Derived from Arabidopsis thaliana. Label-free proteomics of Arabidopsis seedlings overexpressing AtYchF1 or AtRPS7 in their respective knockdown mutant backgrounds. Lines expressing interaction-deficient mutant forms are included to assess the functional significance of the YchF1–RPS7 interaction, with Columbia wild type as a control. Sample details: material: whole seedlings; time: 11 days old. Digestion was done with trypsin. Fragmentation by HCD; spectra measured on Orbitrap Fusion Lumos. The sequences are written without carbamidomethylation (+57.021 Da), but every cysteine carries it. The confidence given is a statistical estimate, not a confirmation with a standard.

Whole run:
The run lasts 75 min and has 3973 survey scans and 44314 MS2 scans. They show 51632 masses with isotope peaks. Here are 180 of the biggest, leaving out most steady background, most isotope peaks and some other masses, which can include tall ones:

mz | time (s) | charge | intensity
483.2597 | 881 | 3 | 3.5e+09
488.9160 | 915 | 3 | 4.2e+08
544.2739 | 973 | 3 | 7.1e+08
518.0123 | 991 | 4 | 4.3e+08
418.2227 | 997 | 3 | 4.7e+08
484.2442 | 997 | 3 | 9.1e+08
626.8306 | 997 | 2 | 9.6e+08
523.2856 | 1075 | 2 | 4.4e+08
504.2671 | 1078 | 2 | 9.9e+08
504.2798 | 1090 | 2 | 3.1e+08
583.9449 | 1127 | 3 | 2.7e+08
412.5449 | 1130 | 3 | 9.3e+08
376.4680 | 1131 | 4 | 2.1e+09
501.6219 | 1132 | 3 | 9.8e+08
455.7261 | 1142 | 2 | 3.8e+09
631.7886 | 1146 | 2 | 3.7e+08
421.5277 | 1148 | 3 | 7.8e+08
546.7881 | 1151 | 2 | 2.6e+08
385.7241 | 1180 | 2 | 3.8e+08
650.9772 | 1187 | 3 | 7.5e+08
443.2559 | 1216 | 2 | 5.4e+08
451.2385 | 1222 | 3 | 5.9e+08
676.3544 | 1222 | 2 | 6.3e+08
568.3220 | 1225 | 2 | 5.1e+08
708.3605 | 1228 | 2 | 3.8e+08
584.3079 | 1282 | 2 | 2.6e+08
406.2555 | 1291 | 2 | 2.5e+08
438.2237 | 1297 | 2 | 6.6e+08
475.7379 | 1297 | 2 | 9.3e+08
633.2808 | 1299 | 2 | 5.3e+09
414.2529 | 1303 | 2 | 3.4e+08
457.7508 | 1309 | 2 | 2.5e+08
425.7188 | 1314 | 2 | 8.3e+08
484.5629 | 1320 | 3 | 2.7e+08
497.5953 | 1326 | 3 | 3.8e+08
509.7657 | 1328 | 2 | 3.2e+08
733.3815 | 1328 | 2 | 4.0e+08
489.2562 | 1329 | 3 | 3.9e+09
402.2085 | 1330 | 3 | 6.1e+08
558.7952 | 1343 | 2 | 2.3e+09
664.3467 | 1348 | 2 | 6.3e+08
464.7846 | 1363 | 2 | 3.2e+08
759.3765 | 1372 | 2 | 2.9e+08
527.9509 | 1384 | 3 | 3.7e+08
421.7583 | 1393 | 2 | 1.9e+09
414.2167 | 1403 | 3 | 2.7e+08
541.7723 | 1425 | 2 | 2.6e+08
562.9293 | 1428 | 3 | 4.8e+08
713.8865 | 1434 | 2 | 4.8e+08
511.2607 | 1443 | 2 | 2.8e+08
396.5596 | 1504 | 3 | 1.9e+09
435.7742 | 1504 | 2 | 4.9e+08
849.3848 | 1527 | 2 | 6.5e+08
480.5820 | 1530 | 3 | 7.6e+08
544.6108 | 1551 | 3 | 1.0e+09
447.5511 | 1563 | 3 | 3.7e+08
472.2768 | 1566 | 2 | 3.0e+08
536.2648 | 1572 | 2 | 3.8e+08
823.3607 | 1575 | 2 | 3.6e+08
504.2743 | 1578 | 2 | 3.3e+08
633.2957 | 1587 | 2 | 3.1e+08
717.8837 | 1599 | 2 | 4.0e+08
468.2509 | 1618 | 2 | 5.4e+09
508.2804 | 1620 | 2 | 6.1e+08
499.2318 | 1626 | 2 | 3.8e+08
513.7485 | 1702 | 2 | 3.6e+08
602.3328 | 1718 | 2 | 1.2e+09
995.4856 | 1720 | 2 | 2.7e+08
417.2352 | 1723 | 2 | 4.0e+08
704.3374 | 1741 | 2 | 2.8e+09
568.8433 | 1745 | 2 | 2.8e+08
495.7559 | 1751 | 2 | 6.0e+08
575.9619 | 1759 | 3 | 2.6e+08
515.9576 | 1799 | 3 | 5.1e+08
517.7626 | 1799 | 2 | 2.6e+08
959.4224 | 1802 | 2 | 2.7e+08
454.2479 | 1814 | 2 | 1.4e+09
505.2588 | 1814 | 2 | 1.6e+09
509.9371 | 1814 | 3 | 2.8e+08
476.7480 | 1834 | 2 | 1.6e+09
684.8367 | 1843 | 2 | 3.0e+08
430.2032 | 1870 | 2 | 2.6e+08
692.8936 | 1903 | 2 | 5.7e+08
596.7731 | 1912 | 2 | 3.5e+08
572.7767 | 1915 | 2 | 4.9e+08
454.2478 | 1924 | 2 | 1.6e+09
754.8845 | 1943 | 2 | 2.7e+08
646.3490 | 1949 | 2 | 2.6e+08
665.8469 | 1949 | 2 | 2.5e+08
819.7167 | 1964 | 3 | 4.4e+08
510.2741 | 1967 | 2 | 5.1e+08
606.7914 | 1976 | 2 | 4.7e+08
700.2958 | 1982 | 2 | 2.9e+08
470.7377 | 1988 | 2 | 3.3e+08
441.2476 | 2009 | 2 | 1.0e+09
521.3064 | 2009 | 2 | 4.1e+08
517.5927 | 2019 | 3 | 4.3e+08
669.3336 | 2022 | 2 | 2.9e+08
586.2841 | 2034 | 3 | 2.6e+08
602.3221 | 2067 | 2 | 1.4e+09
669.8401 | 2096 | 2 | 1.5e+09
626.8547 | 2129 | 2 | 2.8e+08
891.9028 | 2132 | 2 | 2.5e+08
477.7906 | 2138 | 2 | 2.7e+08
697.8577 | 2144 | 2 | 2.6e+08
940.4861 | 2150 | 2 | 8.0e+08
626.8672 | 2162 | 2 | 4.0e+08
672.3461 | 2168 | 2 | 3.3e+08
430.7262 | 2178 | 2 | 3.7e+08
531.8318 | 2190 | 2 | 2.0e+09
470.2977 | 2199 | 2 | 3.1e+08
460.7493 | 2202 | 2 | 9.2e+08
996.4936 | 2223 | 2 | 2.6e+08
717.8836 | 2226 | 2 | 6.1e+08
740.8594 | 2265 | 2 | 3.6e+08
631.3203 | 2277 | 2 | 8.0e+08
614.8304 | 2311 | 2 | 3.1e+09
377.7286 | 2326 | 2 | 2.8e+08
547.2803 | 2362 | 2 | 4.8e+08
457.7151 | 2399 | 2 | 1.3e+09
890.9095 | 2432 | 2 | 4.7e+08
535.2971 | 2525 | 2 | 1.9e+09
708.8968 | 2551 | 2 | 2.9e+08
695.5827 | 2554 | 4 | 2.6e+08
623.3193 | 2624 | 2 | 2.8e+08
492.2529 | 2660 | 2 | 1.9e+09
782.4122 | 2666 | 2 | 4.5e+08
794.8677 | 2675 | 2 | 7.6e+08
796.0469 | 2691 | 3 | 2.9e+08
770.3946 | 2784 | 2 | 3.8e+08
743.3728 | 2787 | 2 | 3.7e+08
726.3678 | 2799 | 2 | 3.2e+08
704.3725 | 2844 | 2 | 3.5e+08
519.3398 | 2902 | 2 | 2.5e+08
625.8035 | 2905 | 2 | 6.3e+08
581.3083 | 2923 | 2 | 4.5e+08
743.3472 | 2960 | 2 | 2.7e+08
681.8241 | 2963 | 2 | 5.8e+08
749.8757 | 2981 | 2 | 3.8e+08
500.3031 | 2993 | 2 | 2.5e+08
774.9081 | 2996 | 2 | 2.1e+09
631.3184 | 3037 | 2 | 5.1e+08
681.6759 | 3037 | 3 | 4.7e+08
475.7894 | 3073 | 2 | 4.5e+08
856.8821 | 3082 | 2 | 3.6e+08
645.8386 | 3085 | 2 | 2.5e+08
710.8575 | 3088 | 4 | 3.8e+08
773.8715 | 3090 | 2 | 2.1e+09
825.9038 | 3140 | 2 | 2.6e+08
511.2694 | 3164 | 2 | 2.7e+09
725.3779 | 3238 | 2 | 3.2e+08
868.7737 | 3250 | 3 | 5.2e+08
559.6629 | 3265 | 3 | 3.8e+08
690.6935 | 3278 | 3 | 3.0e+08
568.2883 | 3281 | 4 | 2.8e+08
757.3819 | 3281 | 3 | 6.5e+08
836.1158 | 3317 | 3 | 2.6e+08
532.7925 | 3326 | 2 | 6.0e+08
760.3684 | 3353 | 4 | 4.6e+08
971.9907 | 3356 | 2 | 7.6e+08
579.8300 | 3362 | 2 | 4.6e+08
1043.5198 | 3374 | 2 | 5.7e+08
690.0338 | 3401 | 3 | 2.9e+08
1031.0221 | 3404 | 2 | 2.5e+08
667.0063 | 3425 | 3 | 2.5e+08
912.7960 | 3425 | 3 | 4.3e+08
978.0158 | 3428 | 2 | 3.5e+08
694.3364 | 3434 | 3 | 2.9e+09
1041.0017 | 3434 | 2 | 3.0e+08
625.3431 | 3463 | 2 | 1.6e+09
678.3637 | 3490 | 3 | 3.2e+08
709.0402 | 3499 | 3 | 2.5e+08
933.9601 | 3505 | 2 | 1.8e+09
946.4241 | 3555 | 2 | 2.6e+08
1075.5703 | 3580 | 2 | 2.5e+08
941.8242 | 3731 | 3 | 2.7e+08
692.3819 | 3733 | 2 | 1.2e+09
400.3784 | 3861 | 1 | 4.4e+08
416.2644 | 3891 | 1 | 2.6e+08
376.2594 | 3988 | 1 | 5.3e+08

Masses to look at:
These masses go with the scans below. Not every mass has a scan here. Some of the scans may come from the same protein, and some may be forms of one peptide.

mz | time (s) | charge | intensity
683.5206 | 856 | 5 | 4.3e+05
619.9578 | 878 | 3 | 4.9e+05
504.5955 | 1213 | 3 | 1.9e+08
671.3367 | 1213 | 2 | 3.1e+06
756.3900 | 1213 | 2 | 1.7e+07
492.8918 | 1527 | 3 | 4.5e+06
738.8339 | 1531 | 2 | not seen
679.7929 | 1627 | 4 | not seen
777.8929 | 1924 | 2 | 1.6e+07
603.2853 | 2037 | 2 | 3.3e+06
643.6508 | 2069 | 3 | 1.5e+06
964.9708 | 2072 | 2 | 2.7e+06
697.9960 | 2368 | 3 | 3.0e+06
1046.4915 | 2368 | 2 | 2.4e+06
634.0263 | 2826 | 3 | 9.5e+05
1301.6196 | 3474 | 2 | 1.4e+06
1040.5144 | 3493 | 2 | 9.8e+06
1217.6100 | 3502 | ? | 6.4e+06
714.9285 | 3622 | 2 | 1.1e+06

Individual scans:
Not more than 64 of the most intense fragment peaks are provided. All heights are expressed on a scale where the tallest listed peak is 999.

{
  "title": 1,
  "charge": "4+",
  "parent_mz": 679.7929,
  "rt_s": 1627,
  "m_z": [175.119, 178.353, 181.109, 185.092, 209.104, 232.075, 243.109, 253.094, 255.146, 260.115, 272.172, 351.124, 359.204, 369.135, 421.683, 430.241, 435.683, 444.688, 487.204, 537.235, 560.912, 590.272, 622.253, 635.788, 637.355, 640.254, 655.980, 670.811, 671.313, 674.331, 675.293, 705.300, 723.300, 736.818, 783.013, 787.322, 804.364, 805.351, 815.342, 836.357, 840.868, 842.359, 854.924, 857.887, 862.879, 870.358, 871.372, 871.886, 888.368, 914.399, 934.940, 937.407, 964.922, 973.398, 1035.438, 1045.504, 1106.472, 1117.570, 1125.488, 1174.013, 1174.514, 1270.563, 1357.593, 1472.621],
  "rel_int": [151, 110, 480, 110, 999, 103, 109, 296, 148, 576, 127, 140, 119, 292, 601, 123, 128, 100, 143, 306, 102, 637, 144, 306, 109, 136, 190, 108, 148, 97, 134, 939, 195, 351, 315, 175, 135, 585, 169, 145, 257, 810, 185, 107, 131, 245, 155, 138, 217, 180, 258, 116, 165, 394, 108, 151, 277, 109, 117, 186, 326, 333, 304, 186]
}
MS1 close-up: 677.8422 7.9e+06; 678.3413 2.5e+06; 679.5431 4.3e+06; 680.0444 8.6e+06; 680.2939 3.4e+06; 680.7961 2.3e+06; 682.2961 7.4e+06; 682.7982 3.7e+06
Peak assignments: -
Possible peptides: no peptide assigned
Part of the spectrum fits: HACPSSFTFAHDSPSLMHDCASPR, charge 4, m/z 679.54; its peaks: 175.12 is y1, 209.10 is b2, 272.17 is y2, 359.20 is y3, 369.14 is b3, 430.24 is y4, 590.27 is y5, 640.25 is b6, 705.30 is y6, 787.32 is b7, 842.36 is y7, 888.37 is b8, 973.40 is y8, 1035.44 is b9, 1106.47 is b10, 1270.56 is y11, 1357.59 is y12, 1472.62 is y13

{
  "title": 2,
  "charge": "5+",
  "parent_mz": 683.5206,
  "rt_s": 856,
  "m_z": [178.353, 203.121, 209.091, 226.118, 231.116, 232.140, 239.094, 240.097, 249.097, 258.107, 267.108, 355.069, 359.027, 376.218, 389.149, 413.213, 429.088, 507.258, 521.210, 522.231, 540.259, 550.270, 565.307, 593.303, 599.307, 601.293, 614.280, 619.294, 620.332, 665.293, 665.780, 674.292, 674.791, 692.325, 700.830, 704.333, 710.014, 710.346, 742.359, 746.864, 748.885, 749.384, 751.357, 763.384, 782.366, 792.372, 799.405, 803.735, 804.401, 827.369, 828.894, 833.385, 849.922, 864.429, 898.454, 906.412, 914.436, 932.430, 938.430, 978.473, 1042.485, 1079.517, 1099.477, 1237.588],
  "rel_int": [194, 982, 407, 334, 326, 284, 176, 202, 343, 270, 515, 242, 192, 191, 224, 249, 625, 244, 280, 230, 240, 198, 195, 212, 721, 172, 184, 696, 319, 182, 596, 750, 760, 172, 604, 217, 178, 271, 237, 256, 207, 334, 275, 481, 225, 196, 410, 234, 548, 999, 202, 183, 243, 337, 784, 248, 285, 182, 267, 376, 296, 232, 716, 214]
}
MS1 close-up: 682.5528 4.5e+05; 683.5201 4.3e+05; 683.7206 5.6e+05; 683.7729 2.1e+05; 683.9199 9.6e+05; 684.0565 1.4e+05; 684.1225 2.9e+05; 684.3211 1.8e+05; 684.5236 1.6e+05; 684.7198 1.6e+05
Peak assignments: 413.21 is y3 +HEK, 550.27 is y4 +H, 763.38 is y7 +GGV, 864.43 is y8 +T, 978.47 is y9 +N, 1079.52 is y10 +T, 540.26 is y10++, 1237.59 is y12 +GT, 619.29 is y12++, 700.83 is y13++ +Y, 751.36 is y14++ +T, 938.43 is y27+++, 231.12 is b2 +VM, 601.29 is b5 +EQL, 906.41 is b17++, 692.33 is y13-NH3++, 203.12 is a2, 389.15 is int. MEQ
Possible peptides:
* VMEQLPGHHGSHQTGTNTTYGTTNTGGVHHEK (prob. 90%)
Source protein: Dehydrin Xero 2 (XERO2, P42758)

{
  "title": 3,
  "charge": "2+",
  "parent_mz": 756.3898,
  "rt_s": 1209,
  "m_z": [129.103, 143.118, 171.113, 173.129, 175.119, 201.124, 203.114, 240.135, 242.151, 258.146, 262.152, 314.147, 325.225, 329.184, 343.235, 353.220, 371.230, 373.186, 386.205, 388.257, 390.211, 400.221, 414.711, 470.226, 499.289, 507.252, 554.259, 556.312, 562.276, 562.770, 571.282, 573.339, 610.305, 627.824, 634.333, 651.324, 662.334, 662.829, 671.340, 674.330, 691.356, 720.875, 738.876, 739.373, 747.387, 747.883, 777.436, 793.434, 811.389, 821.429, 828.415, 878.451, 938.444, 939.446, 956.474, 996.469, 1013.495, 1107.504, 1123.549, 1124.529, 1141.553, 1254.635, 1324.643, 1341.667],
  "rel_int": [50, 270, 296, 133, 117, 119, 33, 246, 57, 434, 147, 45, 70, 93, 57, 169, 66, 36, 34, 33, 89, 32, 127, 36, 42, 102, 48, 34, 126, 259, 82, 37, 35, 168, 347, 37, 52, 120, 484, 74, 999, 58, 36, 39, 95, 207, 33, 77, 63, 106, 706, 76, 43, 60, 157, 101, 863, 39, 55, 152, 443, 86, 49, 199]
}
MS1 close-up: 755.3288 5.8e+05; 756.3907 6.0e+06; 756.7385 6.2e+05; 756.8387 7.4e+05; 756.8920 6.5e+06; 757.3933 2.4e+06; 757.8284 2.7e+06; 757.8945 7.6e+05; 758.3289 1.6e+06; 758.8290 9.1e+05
Peak assignments: 175.12 is y1 +R, 262.15 is y2 +S, 390.21 is y3 +Q, 634.33 is y5 +PF, 691.36 is y6 +G, 828.42 is y7 +H, 414.71 is y7++, 956.47 is y8 +Q, 1013.50 is y9 +G, 507.25 is y9++, 1141.55 is y10 +Q, 571.28 is y10++, 1254.64 is y11 +L, 627.82 is y11++, 1341.67 is y12 +S, 671.34 is y12++, 720.88 is y13++ +V, 171.11 is b2 +AV, 258.15 is b3 +S, 371.23 is b4 +L, 499.29 is b5 +Q, 556.31 is b6 +G, 821.43 is b8 +QH, 878.45 is b9 +G, 373.19 is y3-NH3, 674.33 is y6-NH3, 811.39 is y7-NH3, 939.45 is y8-NH3, 470.23 is y8-NH3++, 996.47 is y9-NH3, 1123.55 is y10-H2O, 1124.53 is y10-NH3, 562.28 is y10-H2O++, 562.77 is y10-NH3++, 1324.64 is y12-NH3, 662.33 is y12-H2O++, 662.83 is y12-NH3++, 240.14 is b3-H2O, 353.22 is b4-H2O, 143.12 is a2, 343.24 is a4, 793.43 is a8, 747.39 is parent-H2O++, 747.88 is parent-NH3++, 173.13 is int. SL-CO, 201.12 is int. SL, 242.15 is int. LQ, 314.15 is int. QGQ, 329.18 is int. SLQ, 386.21 is int. SLQG
Possible peptides:
* AVSLQGQHGPFQSR (prob. 99%)
Source protein: 2S seed storage protein 3 (AT2S3, P15459) (or a close relative)

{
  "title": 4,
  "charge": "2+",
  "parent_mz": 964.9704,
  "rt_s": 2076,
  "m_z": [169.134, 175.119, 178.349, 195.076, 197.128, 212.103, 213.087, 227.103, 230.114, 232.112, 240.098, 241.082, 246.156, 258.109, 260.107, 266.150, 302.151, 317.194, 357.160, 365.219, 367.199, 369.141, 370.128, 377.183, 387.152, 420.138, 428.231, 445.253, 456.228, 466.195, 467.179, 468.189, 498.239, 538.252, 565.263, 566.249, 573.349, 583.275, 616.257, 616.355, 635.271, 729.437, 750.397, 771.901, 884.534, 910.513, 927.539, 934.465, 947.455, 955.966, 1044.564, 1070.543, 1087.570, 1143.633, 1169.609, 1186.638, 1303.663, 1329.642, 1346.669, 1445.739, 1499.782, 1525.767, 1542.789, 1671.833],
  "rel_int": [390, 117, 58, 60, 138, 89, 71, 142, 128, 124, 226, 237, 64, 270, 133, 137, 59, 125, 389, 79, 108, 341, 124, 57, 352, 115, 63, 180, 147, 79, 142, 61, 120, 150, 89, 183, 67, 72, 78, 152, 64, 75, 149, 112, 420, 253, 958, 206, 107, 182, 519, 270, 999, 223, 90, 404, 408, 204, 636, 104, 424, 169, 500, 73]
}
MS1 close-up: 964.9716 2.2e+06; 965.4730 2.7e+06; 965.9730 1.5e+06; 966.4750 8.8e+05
Peak assignments: 175.12 is y1 +R, 246.16 is y2 +A, 317.19 is y3 +A, 445.25 is y4 +Q, 616.36 is y5 +K(carb), 729.44 is y6 +L, 927.54 is y8 +PT, 1087.57 is y9 +C, 1186.64 is y10 +V, 1346.67 is y11 +C, 1445.74 is y12 +V, 1542.79 is y13 +P, 771.90 is y13++, 1671.83 is y14 +E, 258.11 is b2 +QE, 387.15 is b3 +E, 583.28 is b5 +PV, 910.51 is y8-NH3, 1070.54 is y9-NH3, 1169.61 is y10-NH3, 1329.64 is y11-NH3, 1525.77 is y13-NH3, 240.10 is b2-H2O, 241.08 is b2-NH3, 369.14 is b3-H2O, 370.13 is b3-NH3, 466.20 is b4-H2O, 467.18 is b4-NH3, 565.26 is b5-H2O, 566.25 is b5-NH3, 230.11 is a2, 955.97 is parent-H2O++, 169.13 is int. PV-CO, 197.13 is int. PV, 227.10 is int. EP, 232.11 is int. VC-CO, 260.11 is int. VC, 357.16 is int. PVC, 420.14 is int. CVC, 456.23 is int. PVCV, 616.26 is int. PVCVC
Possible peptides:
* QEEPVCVCPTLK(carb)QAAR (prob. 90%)
Source protein: 2S seed storage protein 3 (AT2S3, P15459)

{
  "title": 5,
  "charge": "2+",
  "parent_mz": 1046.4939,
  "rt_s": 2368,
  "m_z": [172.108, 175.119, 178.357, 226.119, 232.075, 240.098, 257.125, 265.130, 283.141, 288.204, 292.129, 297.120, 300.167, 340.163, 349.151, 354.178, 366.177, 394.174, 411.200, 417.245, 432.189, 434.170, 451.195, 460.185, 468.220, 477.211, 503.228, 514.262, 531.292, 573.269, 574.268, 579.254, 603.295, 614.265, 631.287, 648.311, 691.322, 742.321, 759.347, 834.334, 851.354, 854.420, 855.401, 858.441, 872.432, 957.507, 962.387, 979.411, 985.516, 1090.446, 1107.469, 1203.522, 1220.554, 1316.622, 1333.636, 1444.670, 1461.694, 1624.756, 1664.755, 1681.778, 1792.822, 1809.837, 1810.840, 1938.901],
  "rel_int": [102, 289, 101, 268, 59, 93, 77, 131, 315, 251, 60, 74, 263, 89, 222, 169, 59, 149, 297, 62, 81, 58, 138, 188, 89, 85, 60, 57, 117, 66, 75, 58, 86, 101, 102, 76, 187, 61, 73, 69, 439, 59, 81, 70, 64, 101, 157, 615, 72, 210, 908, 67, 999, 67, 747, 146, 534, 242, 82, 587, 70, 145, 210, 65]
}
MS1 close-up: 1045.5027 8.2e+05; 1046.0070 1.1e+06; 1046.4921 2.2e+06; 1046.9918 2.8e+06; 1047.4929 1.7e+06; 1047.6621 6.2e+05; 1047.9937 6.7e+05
Peak assignments: 175.12 is y1 +R, 288.20 is y2 +L, 417.25 is y3 +E, 531.29 is y4 +N, 691.32 is y5 +C, 851.35 is y6 +C, 979.41 is y7 +Q, 1107.47 is y8 +Q, 1220.55 is y9 +L, 1333.64 is y10 +L, 1461.69 is y11 +Q, 1624.76 is y12 +Y, 1681.78 is y13 +G, 1809.84 is y14 +Q, 283.14 is b3 +GPQ, 411.20 is b4 +Q, 468.22 is b5 +G, 631.29 is b6 +Y, 759.35 is b7 +Q, 872.43 is b8 +L, 985.52 is b9 +L, 514.26 is y4-NH3, 834.33 is y6-NH3, 962.39 is y7-NH3, 1090.45 is y8-NH3, 1203.52 is y9-NH3, 1316.62 is y10-NH3, 1444.67 is y11-NH3, 1664.76 is y13-NH3, 1792.82 is y14-NH3, 265.13 is b3-H2O, 394.17 is b4-NH3, 451.20 is b5-NH3, 614.27 is b6-NH3, 742.32 is b7-NH3, 854.42 is b8-H2O, 855.40 is b8-NH3, 603.30 is a6, 226.12 is int. PQ, 257.13 is int. QQ, 292.13 is int. YQ, 349.15 is int. QGY, 354.18 is int. PQQ, 477.21 is int. QQGY, 1810.84 is y14 iso1
Possible peptides:
* GPQQGYQLLQQCCNELR (prob. 99%)
Source protein: 2S seed storage protein 3 (AT2S3, P15459)

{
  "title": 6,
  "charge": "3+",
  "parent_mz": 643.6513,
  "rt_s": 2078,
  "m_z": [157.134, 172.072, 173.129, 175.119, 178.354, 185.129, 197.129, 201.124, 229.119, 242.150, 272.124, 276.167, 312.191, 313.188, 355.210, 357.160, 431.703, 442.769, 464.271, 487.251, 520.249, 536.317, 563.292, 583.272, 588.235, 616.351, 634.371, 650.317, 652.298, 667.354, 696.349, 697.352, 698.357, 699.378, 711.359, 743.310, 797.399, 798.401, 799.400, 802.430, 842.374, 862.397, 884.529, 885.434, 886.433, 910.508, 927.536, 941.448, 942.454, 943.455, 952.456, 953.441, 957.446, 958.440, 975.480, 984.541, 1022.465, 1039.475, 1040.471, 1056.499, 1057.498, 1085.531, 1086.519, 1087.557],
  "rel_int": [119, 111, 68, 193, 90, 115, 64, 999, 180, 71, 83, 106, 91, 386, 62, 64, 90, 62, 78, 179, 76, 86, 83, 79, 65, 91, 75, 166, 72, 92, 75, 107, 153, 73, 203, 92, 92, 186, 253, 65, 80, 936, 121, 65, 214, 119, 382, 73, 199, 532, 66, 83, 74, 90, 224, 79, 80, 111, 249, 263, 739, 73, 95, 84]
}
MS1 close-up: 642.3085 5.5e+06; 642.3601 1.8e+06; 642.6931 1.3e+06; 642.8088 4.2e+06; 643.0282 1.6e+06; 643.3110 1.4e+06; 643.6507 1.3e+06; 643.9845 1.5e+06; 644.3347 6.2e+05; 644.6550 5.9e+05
Peak assignments: 175.12 is y1 +R, 616.35 is y5, 927.54 is y8 +PTL, 464.27 is y8++, 1087.56 is y9 +C, 583.27 is b5, 743.31 is b6 +C, 842.37 is b7 +V, 910.51 is y8-NH3
Possible peptides:
* QEEPVCVCPTLK(carb)QAAR (prob. 40%)
Source protein: 2S seed storage protein 3 (AT2S3, P15459), if the peptide is right

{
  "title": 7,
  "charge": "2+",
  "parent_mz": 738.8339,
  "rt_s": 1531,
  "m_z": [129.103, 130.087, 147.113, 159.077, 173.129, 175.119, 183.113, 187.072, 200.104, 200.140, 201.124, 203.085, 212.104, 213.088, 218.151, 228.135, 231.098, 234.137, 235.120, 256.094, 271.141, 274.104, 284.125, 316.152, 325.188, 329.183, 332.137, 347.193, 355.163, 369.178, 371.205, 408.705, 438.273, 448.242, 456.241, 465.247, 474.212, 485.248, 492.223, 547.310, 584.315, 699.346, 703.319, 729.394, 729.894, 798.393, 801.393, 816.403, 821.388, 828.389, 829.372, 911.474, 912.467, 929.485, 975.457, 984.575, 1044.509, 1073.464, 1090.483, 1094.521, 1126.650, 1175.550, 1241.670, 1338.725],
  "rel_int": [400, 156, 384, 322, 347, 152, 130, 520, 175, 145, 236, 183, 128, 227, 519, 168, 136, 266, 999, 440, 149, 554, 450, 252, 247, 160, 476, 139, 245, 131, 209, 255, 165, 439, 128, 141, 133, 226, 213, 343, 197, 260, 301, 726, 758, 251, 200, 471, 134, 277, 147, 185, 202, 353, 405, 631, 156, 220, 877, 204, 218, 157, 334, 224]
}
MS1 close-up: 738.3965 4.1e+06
Peak assignments: 147.11 is y1 +K, 371.21 is y3 +HS, 485.25 is y4 +N, 584.32 is y5 +V, 699.35 is y6 +D, 828.39 is y7 +E, 975.46 is y8 +F, 1090.48 is y9 +D, 187.07 is b2 +DA, 274.10 is b3 +S, 129.10 is y1-H2O, 130.09 is y1-NH3, 1073.46 is y9-NH3, 256.09 is b3-H2O, 369.18 is b4-H2O, 159.08 is a2, 316.15 is int. SID
Possible peptides:
* DASIDFEDVNHSK (prob. 99%)
Source protein: Cytochrome B5 isoform C (CYTB5-C, Q9ZNV4)
Probable second peptide in the scan: HPDAAPNLIVTEAK, charge 2, m/z 738.40; its peaks: 218.15 is y2, 235.12 is b2, 347.19 is y3, 448.24 is y4, 492.22 is b5, 547.31 is y5, 703.32 is b7, 816.40 is b8, 929.49 is b9, 984.58 is y9, 1126.65 is y11, 1241.67 is y12, 1338.73 is y13

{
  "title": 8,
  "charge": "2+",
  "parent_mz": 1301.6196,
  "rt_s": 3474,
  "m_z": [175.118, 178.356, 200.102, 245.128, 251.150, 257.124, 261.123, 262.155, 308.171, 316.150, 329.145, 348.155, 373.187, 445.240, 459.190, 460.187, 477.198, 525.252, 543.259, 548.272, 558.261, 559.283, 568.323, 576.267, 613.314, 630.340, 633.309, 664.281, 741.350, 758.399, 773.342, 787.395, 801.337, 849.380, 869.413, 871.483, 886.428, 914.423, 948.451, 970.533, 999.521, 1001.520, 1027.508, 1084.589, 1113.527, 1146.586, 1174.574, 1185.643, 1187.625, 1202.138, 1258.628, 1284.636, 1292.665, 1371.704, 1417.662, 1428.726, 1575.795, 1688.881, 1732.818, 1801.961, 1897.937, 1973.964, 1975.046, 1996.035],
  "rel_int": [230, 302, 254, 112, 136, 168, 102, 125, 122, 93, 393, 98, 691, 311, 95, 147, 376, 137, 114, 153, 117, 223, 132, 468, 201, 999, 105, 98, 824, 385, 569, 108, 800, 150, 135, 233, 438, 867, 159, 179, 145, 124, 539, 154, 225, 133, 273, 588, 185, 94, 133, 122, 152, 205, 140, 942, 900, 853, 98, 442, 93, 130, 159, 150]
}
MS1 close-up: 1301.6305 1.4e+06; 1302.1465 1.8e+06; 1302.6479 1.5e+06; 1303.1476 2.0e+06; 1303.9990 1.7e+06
Peak assignments: 445.24 is y4, 559.28 is y5 +N, 787.40 is y7 +DI, 1001.52 is y9 +LT, 1187.63 is y10 +W, 1258.63 is y11 +A, 1897.94 is y17
Possible peptides:
* LFNSENPAELNDAWLTDINPNSK (prob. 85%)
Source protein: Glutamine--tRNA ligase, cytoplasmic (OVA9, Q8W4F3)

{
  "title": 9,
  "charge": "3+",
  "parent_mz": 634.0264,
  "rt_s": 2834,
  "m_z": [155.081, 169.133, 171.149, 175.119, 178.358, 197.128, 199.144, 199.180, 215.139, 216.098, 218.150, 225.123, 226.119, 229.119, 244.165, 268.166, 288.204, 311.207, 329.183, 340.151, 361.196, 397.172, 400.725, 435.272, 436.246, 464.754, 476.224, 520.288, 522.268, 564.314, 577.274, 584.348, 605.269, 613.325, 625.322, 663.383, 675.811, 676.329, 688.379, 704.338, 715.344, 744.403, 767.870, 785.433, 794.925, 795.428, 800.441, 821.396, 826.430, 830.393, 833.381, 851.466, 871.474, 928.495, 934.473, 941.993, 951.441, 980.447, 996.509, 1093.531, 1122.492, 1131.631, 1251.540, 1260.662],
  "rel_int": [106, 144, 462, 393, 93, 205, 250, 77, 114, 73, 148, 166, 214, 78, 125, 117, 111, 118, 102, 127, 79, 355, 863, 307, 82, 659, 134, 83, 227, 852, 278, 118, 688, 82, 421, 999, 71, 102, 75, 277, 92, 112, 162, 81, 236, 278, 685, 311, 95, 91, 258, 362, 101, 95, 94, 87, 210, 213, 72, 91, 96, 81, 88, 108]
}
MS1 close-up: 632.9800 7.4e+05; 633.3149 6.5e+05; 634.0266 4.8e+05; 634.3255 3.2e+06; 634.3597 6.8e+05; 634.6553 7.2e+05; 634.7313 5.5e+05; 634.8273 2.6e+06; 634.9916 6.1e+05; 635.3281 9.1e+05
Peak assignments: 218.15 is y2 +AK, 688.38 is y6, 1131.63 is y10, 1260.66 is y11 +E, 744.40 is y13++ +NL, 794.93 is y14++ +T, 851.47 is y15++ +I, 199.14 is b2 +VV, 663.38 is b12++, 171.15 is a2, 329.18 is int. ITN, 795.43 is y14++ iso1
Possible peptides:
* VVITNLESDKLIELDAK (prob. 99%)
Source protein: Glutamine--tRNA ligase, cytoplasmic (OVA9, Q8W4F3)
Probable second peptide in the scan: GLPVALVEYEGEQHGFR, charge 3, m/z 634.32; its peaks: 175.12 is y1, 268.17 is b3, 830.39 is y7, 1122.49 is y9, 1251.54 is y10

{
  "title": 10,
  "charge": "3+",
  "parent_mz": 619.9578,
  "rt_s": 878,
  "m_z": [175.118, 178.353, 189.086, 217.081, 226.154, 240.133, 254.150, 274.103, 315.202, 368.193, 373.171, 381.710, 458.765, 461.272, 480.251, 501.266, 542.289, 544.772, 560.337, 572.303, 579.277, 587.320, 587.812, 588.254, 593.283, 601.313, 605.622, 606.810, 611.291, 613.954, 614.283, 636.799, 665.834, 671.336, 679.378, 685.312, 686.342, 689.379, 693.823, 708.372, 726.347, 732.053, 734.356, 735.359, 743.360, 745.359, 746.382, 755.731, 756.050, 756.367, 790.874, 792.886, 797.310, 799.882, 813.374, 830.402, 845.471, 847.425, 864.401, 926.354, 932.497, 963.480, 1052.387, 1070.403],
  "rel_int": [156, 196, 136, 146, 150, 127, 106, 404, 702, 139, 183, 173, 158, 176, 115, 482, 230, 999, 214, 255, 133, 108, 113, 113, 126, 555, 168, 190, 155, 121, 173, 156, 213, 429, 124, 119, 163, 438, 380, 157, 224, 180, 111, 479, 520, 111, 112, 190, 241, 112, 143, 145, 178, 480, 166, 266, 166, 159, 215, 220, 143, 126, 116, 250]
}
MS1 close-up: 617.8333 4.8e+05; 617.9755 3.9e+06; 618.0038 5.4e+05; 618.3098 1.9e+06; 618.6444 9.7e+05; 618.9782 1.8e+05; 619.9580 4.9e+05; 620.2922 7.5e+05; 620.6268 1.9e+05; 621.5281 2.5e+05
Peak assignments: 175.12 is y1 +R, 746.38 is y7, 847.43 is y8 +T, 593.28 is y12++, 636.80 is y13++ +S, 693.82 is y14++ +N, 743.36 is y15++ +V, 792.89 is y16++ +V, 274.10 is b3 +SGE, 373.17 is b4 +V, 830.40 is y8-NH3, 685.31 is y14-NH3++, 734.36 is y15-H2O++, 613.95 is parent-H2O+++, 614.28 is parent-NH3+++
Possible peptides:
* SGEVVNSSGGHTLENGSAR (prob. 90%)
Source protein: Regulator of nonsense transcripts UPF3 (UPF3, Q9FVW4)

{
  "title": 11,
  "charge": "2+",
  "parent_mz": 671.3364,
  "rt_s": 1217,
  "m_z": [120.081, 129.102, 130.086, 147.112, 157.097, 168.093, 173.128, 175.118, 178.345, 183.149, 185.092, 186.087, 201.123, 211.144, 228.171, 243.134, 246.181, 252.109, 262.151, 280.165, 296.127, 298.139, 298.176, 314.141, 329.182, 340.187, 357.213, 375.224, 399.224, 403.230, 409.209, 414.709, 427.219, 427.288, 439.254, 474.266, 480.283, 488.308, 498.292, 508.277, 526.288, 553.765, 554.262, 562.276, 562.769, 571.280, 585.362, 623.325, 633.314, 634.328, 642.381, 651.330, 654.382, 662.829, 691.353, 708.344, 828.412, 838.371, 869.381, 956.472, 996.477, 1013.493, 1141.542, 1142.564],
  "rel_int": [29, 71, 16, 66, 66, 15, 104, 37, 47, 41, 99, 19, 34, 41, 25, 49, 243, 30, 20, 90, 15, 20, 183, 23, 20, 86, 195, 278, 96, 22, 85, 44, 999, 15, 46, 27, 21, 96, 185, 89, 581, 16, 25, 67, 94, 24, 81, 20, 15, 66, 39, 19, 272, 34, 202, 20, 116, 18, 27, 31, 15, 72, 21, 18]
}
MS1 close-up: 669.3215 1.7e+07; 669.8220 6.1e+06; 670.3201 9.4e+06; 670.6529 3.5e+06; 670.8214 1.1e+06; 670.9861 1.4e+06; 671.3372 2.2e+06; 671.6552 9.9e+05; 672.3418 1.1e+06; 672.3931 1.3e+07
Relative to scan 3, this peptide measures about 170.11 Da lighter. The two peak together, so the shorter may have broken off the longer in the ion source. The peaks in common include that scan's y5, y6, y7, y7++, y8, y9, y10 and y10++. Shifted by that mass: scan 3's b4 to 201.12 (b2 here), b5 to 329.18 (b3 here), b9 to 708.34 (b7 here).
Peak assignments: 175.12 is y1 +R, 262.15 is y2 +S, 634.33 is y5 +PFQ, 691.35 is y6 +G, 828.41 is y7 +H, 414.71 is y7++, 956.47 is y8 +Q, 1013.49 is y9 +G, 1141.54 is y10 +Q, 571.28 is y10++, 201.12 is b2 +SL, 329.18 is b3 +Q, 708.34 is b7, 562.28 is y10-H2O++, 562.77 is y10-NH3++, 633.31 is b6-H2O, 173.13 is a2, 662.83 is parent-NH3++, 120.08 is Imm-F
Possible peptides:
* SLQGQHGPFQSR (prob. 99%)
Source protein: 2S seed storage protein 3 (AT2S3, P15459) (or a close relative)

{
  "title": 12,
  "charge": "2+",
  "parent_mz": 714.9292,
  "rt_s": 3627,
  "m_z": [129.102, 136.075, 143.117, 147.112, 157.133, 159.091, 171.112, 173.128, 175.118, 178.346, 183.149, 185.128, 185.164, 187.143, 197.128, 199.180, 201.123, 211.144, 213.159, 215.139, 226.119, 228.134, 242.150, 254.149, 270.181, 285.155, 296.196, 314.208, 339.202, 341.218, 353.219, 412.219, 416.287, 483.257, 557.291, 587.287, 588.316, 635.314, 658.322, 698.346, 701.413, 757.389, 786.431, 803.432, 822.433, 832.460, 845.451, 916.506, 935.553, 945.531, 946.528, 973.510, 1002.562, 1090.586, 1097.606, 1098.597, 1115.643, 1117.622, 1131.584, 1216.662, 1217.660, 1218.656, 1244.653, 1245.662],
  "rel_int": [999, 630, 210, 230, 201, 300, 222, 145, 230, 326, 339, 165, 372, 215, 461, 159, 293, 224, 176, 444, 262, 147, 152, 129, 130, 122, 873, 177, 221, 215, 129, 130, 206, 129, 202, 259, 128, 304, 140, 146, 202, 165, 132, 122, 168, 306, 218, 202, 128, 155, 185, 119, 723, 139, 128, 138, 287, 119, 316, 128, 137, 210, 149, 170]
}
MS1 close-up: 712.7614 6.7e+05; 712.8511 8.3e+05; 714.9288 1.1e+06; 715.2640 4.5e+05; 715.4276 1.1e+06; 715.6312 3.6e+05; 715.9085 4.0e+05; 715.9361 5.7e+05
Peak assignments: 147.11 is y1 +K, 416.29 is y4 +AVV, 701.41 is y7 +DAV, 832.46 is y8 +M, 945.53 is y9 +L, 1002.56 is y10 +G, 1115.64 is y11 +I, 215.14 is b2 +LT, 314.21 is b3 +V, 129.10 is y1-H2O, 197.13 is b2-H2O, 296.20 is b3-H2O, 187.14 is a2, 242.15 is int. AVA, 270.18 is int. VIG, 341.22 is int. AVAV, 946.53 is y9 iso1
Possible peptides:
* LTVIGLMDAVAVVK (prob. 99%)
Source protein: HMA domain-containing protein (Q8LCK3)

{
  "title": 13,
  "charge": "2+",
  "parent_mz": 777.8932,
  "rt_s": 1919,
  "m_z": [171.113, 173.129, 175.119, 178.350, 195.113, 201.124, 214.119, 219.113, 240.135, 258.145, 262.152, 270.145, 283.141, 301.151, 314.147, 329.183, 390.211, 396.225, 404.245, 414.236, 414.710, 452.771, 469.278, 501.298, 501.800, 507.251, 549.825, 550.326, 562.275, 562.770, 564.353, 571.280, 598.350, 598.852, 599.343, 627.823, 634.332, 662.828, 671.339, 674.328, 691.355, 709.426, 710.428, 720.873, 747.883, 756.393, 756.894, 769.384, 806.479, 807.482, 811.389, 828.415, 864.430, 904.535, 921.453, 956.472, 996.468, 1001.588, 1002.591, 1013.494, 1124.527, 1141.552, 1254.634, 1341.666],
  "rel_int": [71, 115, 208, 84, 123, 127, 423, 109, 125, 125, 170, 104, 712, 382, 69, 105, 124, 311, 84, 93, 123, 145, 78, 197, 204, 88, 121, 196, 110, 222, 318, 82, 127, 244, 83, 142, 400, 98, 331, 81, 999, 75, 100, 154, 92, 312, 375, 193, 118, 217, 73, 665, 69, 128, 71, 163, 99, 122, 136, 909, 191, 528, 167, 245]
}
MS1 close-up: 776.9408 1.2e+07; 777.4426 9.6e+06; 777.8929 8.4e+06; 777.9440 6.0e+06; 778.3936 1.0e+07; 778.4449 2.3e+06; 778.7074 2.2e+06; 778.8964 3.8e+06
Compared with scan 3, the neutral mass is about 43.01 Da heavier. The peaks in common include scan 3's y9++, y10, y10++, y11, y11++, y12, y12++ and y13++. Shifted by that mass: that scan's b2 to 214.12, b3 to 301.15, b4 to 414.24, b8 to 864.43, b9 to 921.45.
Peak assignments: 175.12 is y1 +R, 262.15 is y2 +S, 390.21 is y3 +Q, 634.33 is y5 +PF, 691.36 is y6 +G, 828.42 is y7 +H, 414.71 is y7++, 956.47 is y8 +Q, 1013.49 is y9 +G, 507.25 is y9++, 1141.55 is y10 +Q, 571.28 is y10++, 1254.63 is y11 +L, 627.82 is y11++, 1341.67 is y12 +S, 671.34 is y12++, 720.87 is y13++ +V, 214.12 is b2 +(carb)-AV, 301.15 is b3 +S, 414.24 is b4 +L, 864.43 is b8, 921.45 is b9 +G, 674.33 is y6-NH3, 811.39 is y7-NH3, 996.47 is y9-NH3, 1124.53 is y10-NH3, 562.28 is y10-H2O++, 562.77 is y10-NH3++, 662.83 is y12-NH3++, 283.14 is b3-H2O, 396.23 is b4-H2O, 769.38 is parent-NH3++, 173.13 is int. SL-CO, 201.12 is int. SL, 314.15 is int. QGQ, 329.18 is int. SLQ
Possible peptides:
* (carb)-AVSLQGQHGPFQSR (prob. 85%)
Source protein: 2S seed storage protein 3 (AT2S3, P15459) (or a close relative)

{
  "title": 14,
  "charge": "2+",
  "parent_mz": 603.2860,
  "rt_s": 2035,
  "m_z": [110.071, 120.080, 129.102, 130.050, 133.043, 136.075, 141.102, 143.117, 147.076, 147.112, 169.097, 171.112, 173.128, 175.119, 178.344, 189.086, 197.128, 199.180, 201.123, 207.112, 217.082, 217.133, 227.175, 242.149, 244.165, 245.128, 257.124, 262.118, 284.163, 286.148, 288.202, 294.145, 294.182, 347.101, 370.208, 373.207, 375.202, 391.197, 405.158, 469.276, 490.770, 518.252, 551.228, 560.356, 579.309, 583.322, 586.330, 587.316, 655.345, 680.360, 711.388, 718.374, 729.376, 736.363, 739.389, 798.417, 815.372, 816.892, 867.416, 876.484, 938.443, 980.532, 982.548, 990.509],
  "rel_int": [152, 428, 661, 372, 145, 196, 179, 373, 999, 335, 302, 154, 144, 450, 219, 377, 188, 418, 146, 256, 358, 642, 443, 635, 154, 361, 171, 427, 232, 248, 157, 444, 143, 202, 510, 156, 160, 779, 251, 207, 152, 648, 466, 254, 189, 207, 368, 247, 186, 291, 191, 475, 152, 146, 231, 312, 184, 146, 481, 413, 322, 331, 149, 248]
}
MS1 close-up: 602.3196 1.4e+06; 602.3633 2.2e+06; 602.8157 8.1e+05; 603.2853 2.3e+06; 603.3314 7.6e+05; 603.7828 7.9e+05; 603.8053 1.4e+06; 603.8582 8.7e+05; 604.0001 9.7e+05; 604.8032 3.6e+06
Peak assignments: 147.08 is y1 +Q, 294.15 is y2 +F, 391.20 is y3 +P, 551.23 is y4 +C, 242.15 is b2 +IQ, 370.21 is b3 +Q, 469.28 is b4 +V, 655.35 is b6 +GE, 815.37 is b7 +C, 130.05 is y1-NH3, 347.10 is int. GEC, 405.16 is int. CPF, 120.08 is Imm-F, 133.04 is Imm-C(cam)
Possible peptides:
* IQQVGECPFQ (prob. 99%)
Source protein: 2S seed storage protein 3 (AT2S3, P15459) (or a close relative)

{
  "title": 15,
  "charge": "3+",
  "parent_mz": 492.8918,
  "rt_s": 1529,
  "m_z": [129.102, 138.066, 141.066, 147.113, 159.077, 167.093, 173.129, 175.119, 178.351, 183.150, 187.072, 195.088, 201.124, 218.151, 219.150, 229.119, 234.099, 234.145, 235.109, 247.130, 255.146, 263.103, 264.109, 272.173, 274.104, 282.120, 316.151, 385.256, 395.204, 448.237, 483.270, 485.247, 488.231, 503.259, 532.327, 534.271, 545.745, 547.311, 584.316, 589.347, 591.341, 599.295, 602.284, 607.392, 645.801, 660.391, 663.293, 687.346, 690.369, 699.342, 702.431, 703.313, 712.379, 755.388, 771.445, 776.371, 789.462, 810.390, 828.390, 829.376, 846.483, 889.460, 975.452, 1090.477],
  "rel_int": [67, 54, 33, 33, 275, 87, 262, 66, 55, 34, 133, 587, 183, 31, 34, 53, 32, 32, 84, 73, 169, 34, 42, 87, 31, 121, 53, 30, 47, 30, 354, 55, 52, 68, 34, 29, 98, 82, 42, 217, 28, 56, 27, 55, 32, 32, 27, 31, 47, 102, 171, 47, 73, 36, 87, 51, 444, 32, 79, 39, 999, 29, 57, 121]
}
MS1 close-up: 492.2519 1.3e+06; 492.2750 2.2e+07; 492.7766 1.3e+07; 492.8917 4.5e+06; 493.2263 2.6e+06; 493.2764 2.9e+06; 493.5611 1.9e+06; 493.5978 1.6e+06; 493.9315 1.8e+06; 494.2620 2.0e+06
The same neutral mass as scan 7, at another charge and at about the same time. The peaks in common include that scan's b3, y1, y4, y5, y6, y7, y8 and y9.
Peak assignments: 147.11 is y1 +K, 234.15 is y2 +S, 485.25 is y4 +NH, 584.32 is y5 +V, 699.34 is y6 +D, 828.39 is y7 +E, 975.45 is y8 +F, 488.23 is y8++, 1090.48 is y9 +D, 545.75 is y9++, 602.28 is y10++ +I, 645.80 is y11++ +S, 187.07 is b2 +DA, 274.10 is b3 +S, 129.10 is y1-H2O, 159.08 is a2
Possible peptides:
* DASIDFEDVNHSK (prob. 99%)
Source protein: Cytochrome B5 isoform C (CYTB5-C, Q9ZNV4)
Probable second peptide in the scan: HGSLGFLPR, charge 2, m/z 492.28; its peaks: 175.12 is y1, 195.09 is b2, 272.17 is y2, 282.12 is b3, 385.26 is y3, 395.20 is b4, 532.33 is y4, 589.35 is y5, 599.30 is b6, 702.43 is y6, 712.38 is b7, 789.46 is y7, 846.48 is y8

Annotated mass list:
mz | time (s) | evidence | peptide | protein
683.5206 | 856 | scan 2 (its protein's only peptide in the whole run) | VMEQLPGHHGSHQTGTNTTYGTTNTGGVHHEK | XERO2 (rests on one peptide)
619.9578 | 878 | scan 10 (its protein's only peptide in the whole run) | SGEVVNSSGGHTLENGSAR | UPF3 (rests on one peptide)
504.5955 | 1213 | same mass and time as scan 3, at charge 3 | AVSLQGQHGPFQSR | AT2S3 (or a close relative)
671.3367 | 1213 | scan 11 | SLQGQHGPFQSR | AT2S3 (or a close relative)
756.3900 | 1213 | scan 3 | AVSLQGQHGPFQSR | AT2S3 (or a close relative)
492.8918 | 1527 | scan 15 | DASIDFEDVNHSK | CYTB5-C
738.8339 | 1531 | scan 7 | DASIDFEDVNHSK | CYTB5-C
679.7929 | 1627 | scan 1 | no label | -
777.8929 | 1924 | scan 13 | (carb)-AVSLQGQHGPFQSR | AT2S3 (or a close relative)
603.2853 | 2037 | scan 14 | IQQVGECPFQ | AT2S3 (or a close relative)
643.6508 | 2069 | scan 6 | QEEPVCVCPTLK(carb)QAAR (only a guess) | AT2S3, if the peptide is right
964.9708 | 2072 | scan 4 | QEEPVCVCPTLK(carb)QAAR | AT2S3
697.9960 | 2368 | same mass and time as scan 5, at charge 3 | GPQQGYQLLQQCCNELR | AT2S3
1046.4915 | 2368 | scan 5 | GPQQGYQLLQQCCNELR | AT2S3
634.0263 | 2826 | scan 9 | VVITNLESDKLIELDAK | OVA9
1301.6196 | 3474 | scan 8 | LFNSENPAELNDAWLTDINPNSK | OVA9
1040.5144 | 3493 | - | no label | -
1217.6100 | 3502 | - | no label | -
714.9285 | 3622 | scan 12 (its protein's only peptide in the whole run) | LTVIGLMDAVAVVK | HMA domain-containing protein (Q8LCK3) (rests on one peptide)

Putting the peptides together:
- Scans 3, 4, 5, 11, 13 and 14: 5 peptides of 2S seed storage protein 3 (AT2S3, P15459). These scans cover residues 84-130 and 145-154 of its 164 residues. 3 of the peptides could also come from a close relative. Scan 6 may belong here too.
- Scans 8 and 9: 2 peptides of Glutamine--tRNA ligase, cytoplasmic (OVA9, Q8W4F3). These scans cover residues 590-606 and 716-738 of its 795 residues.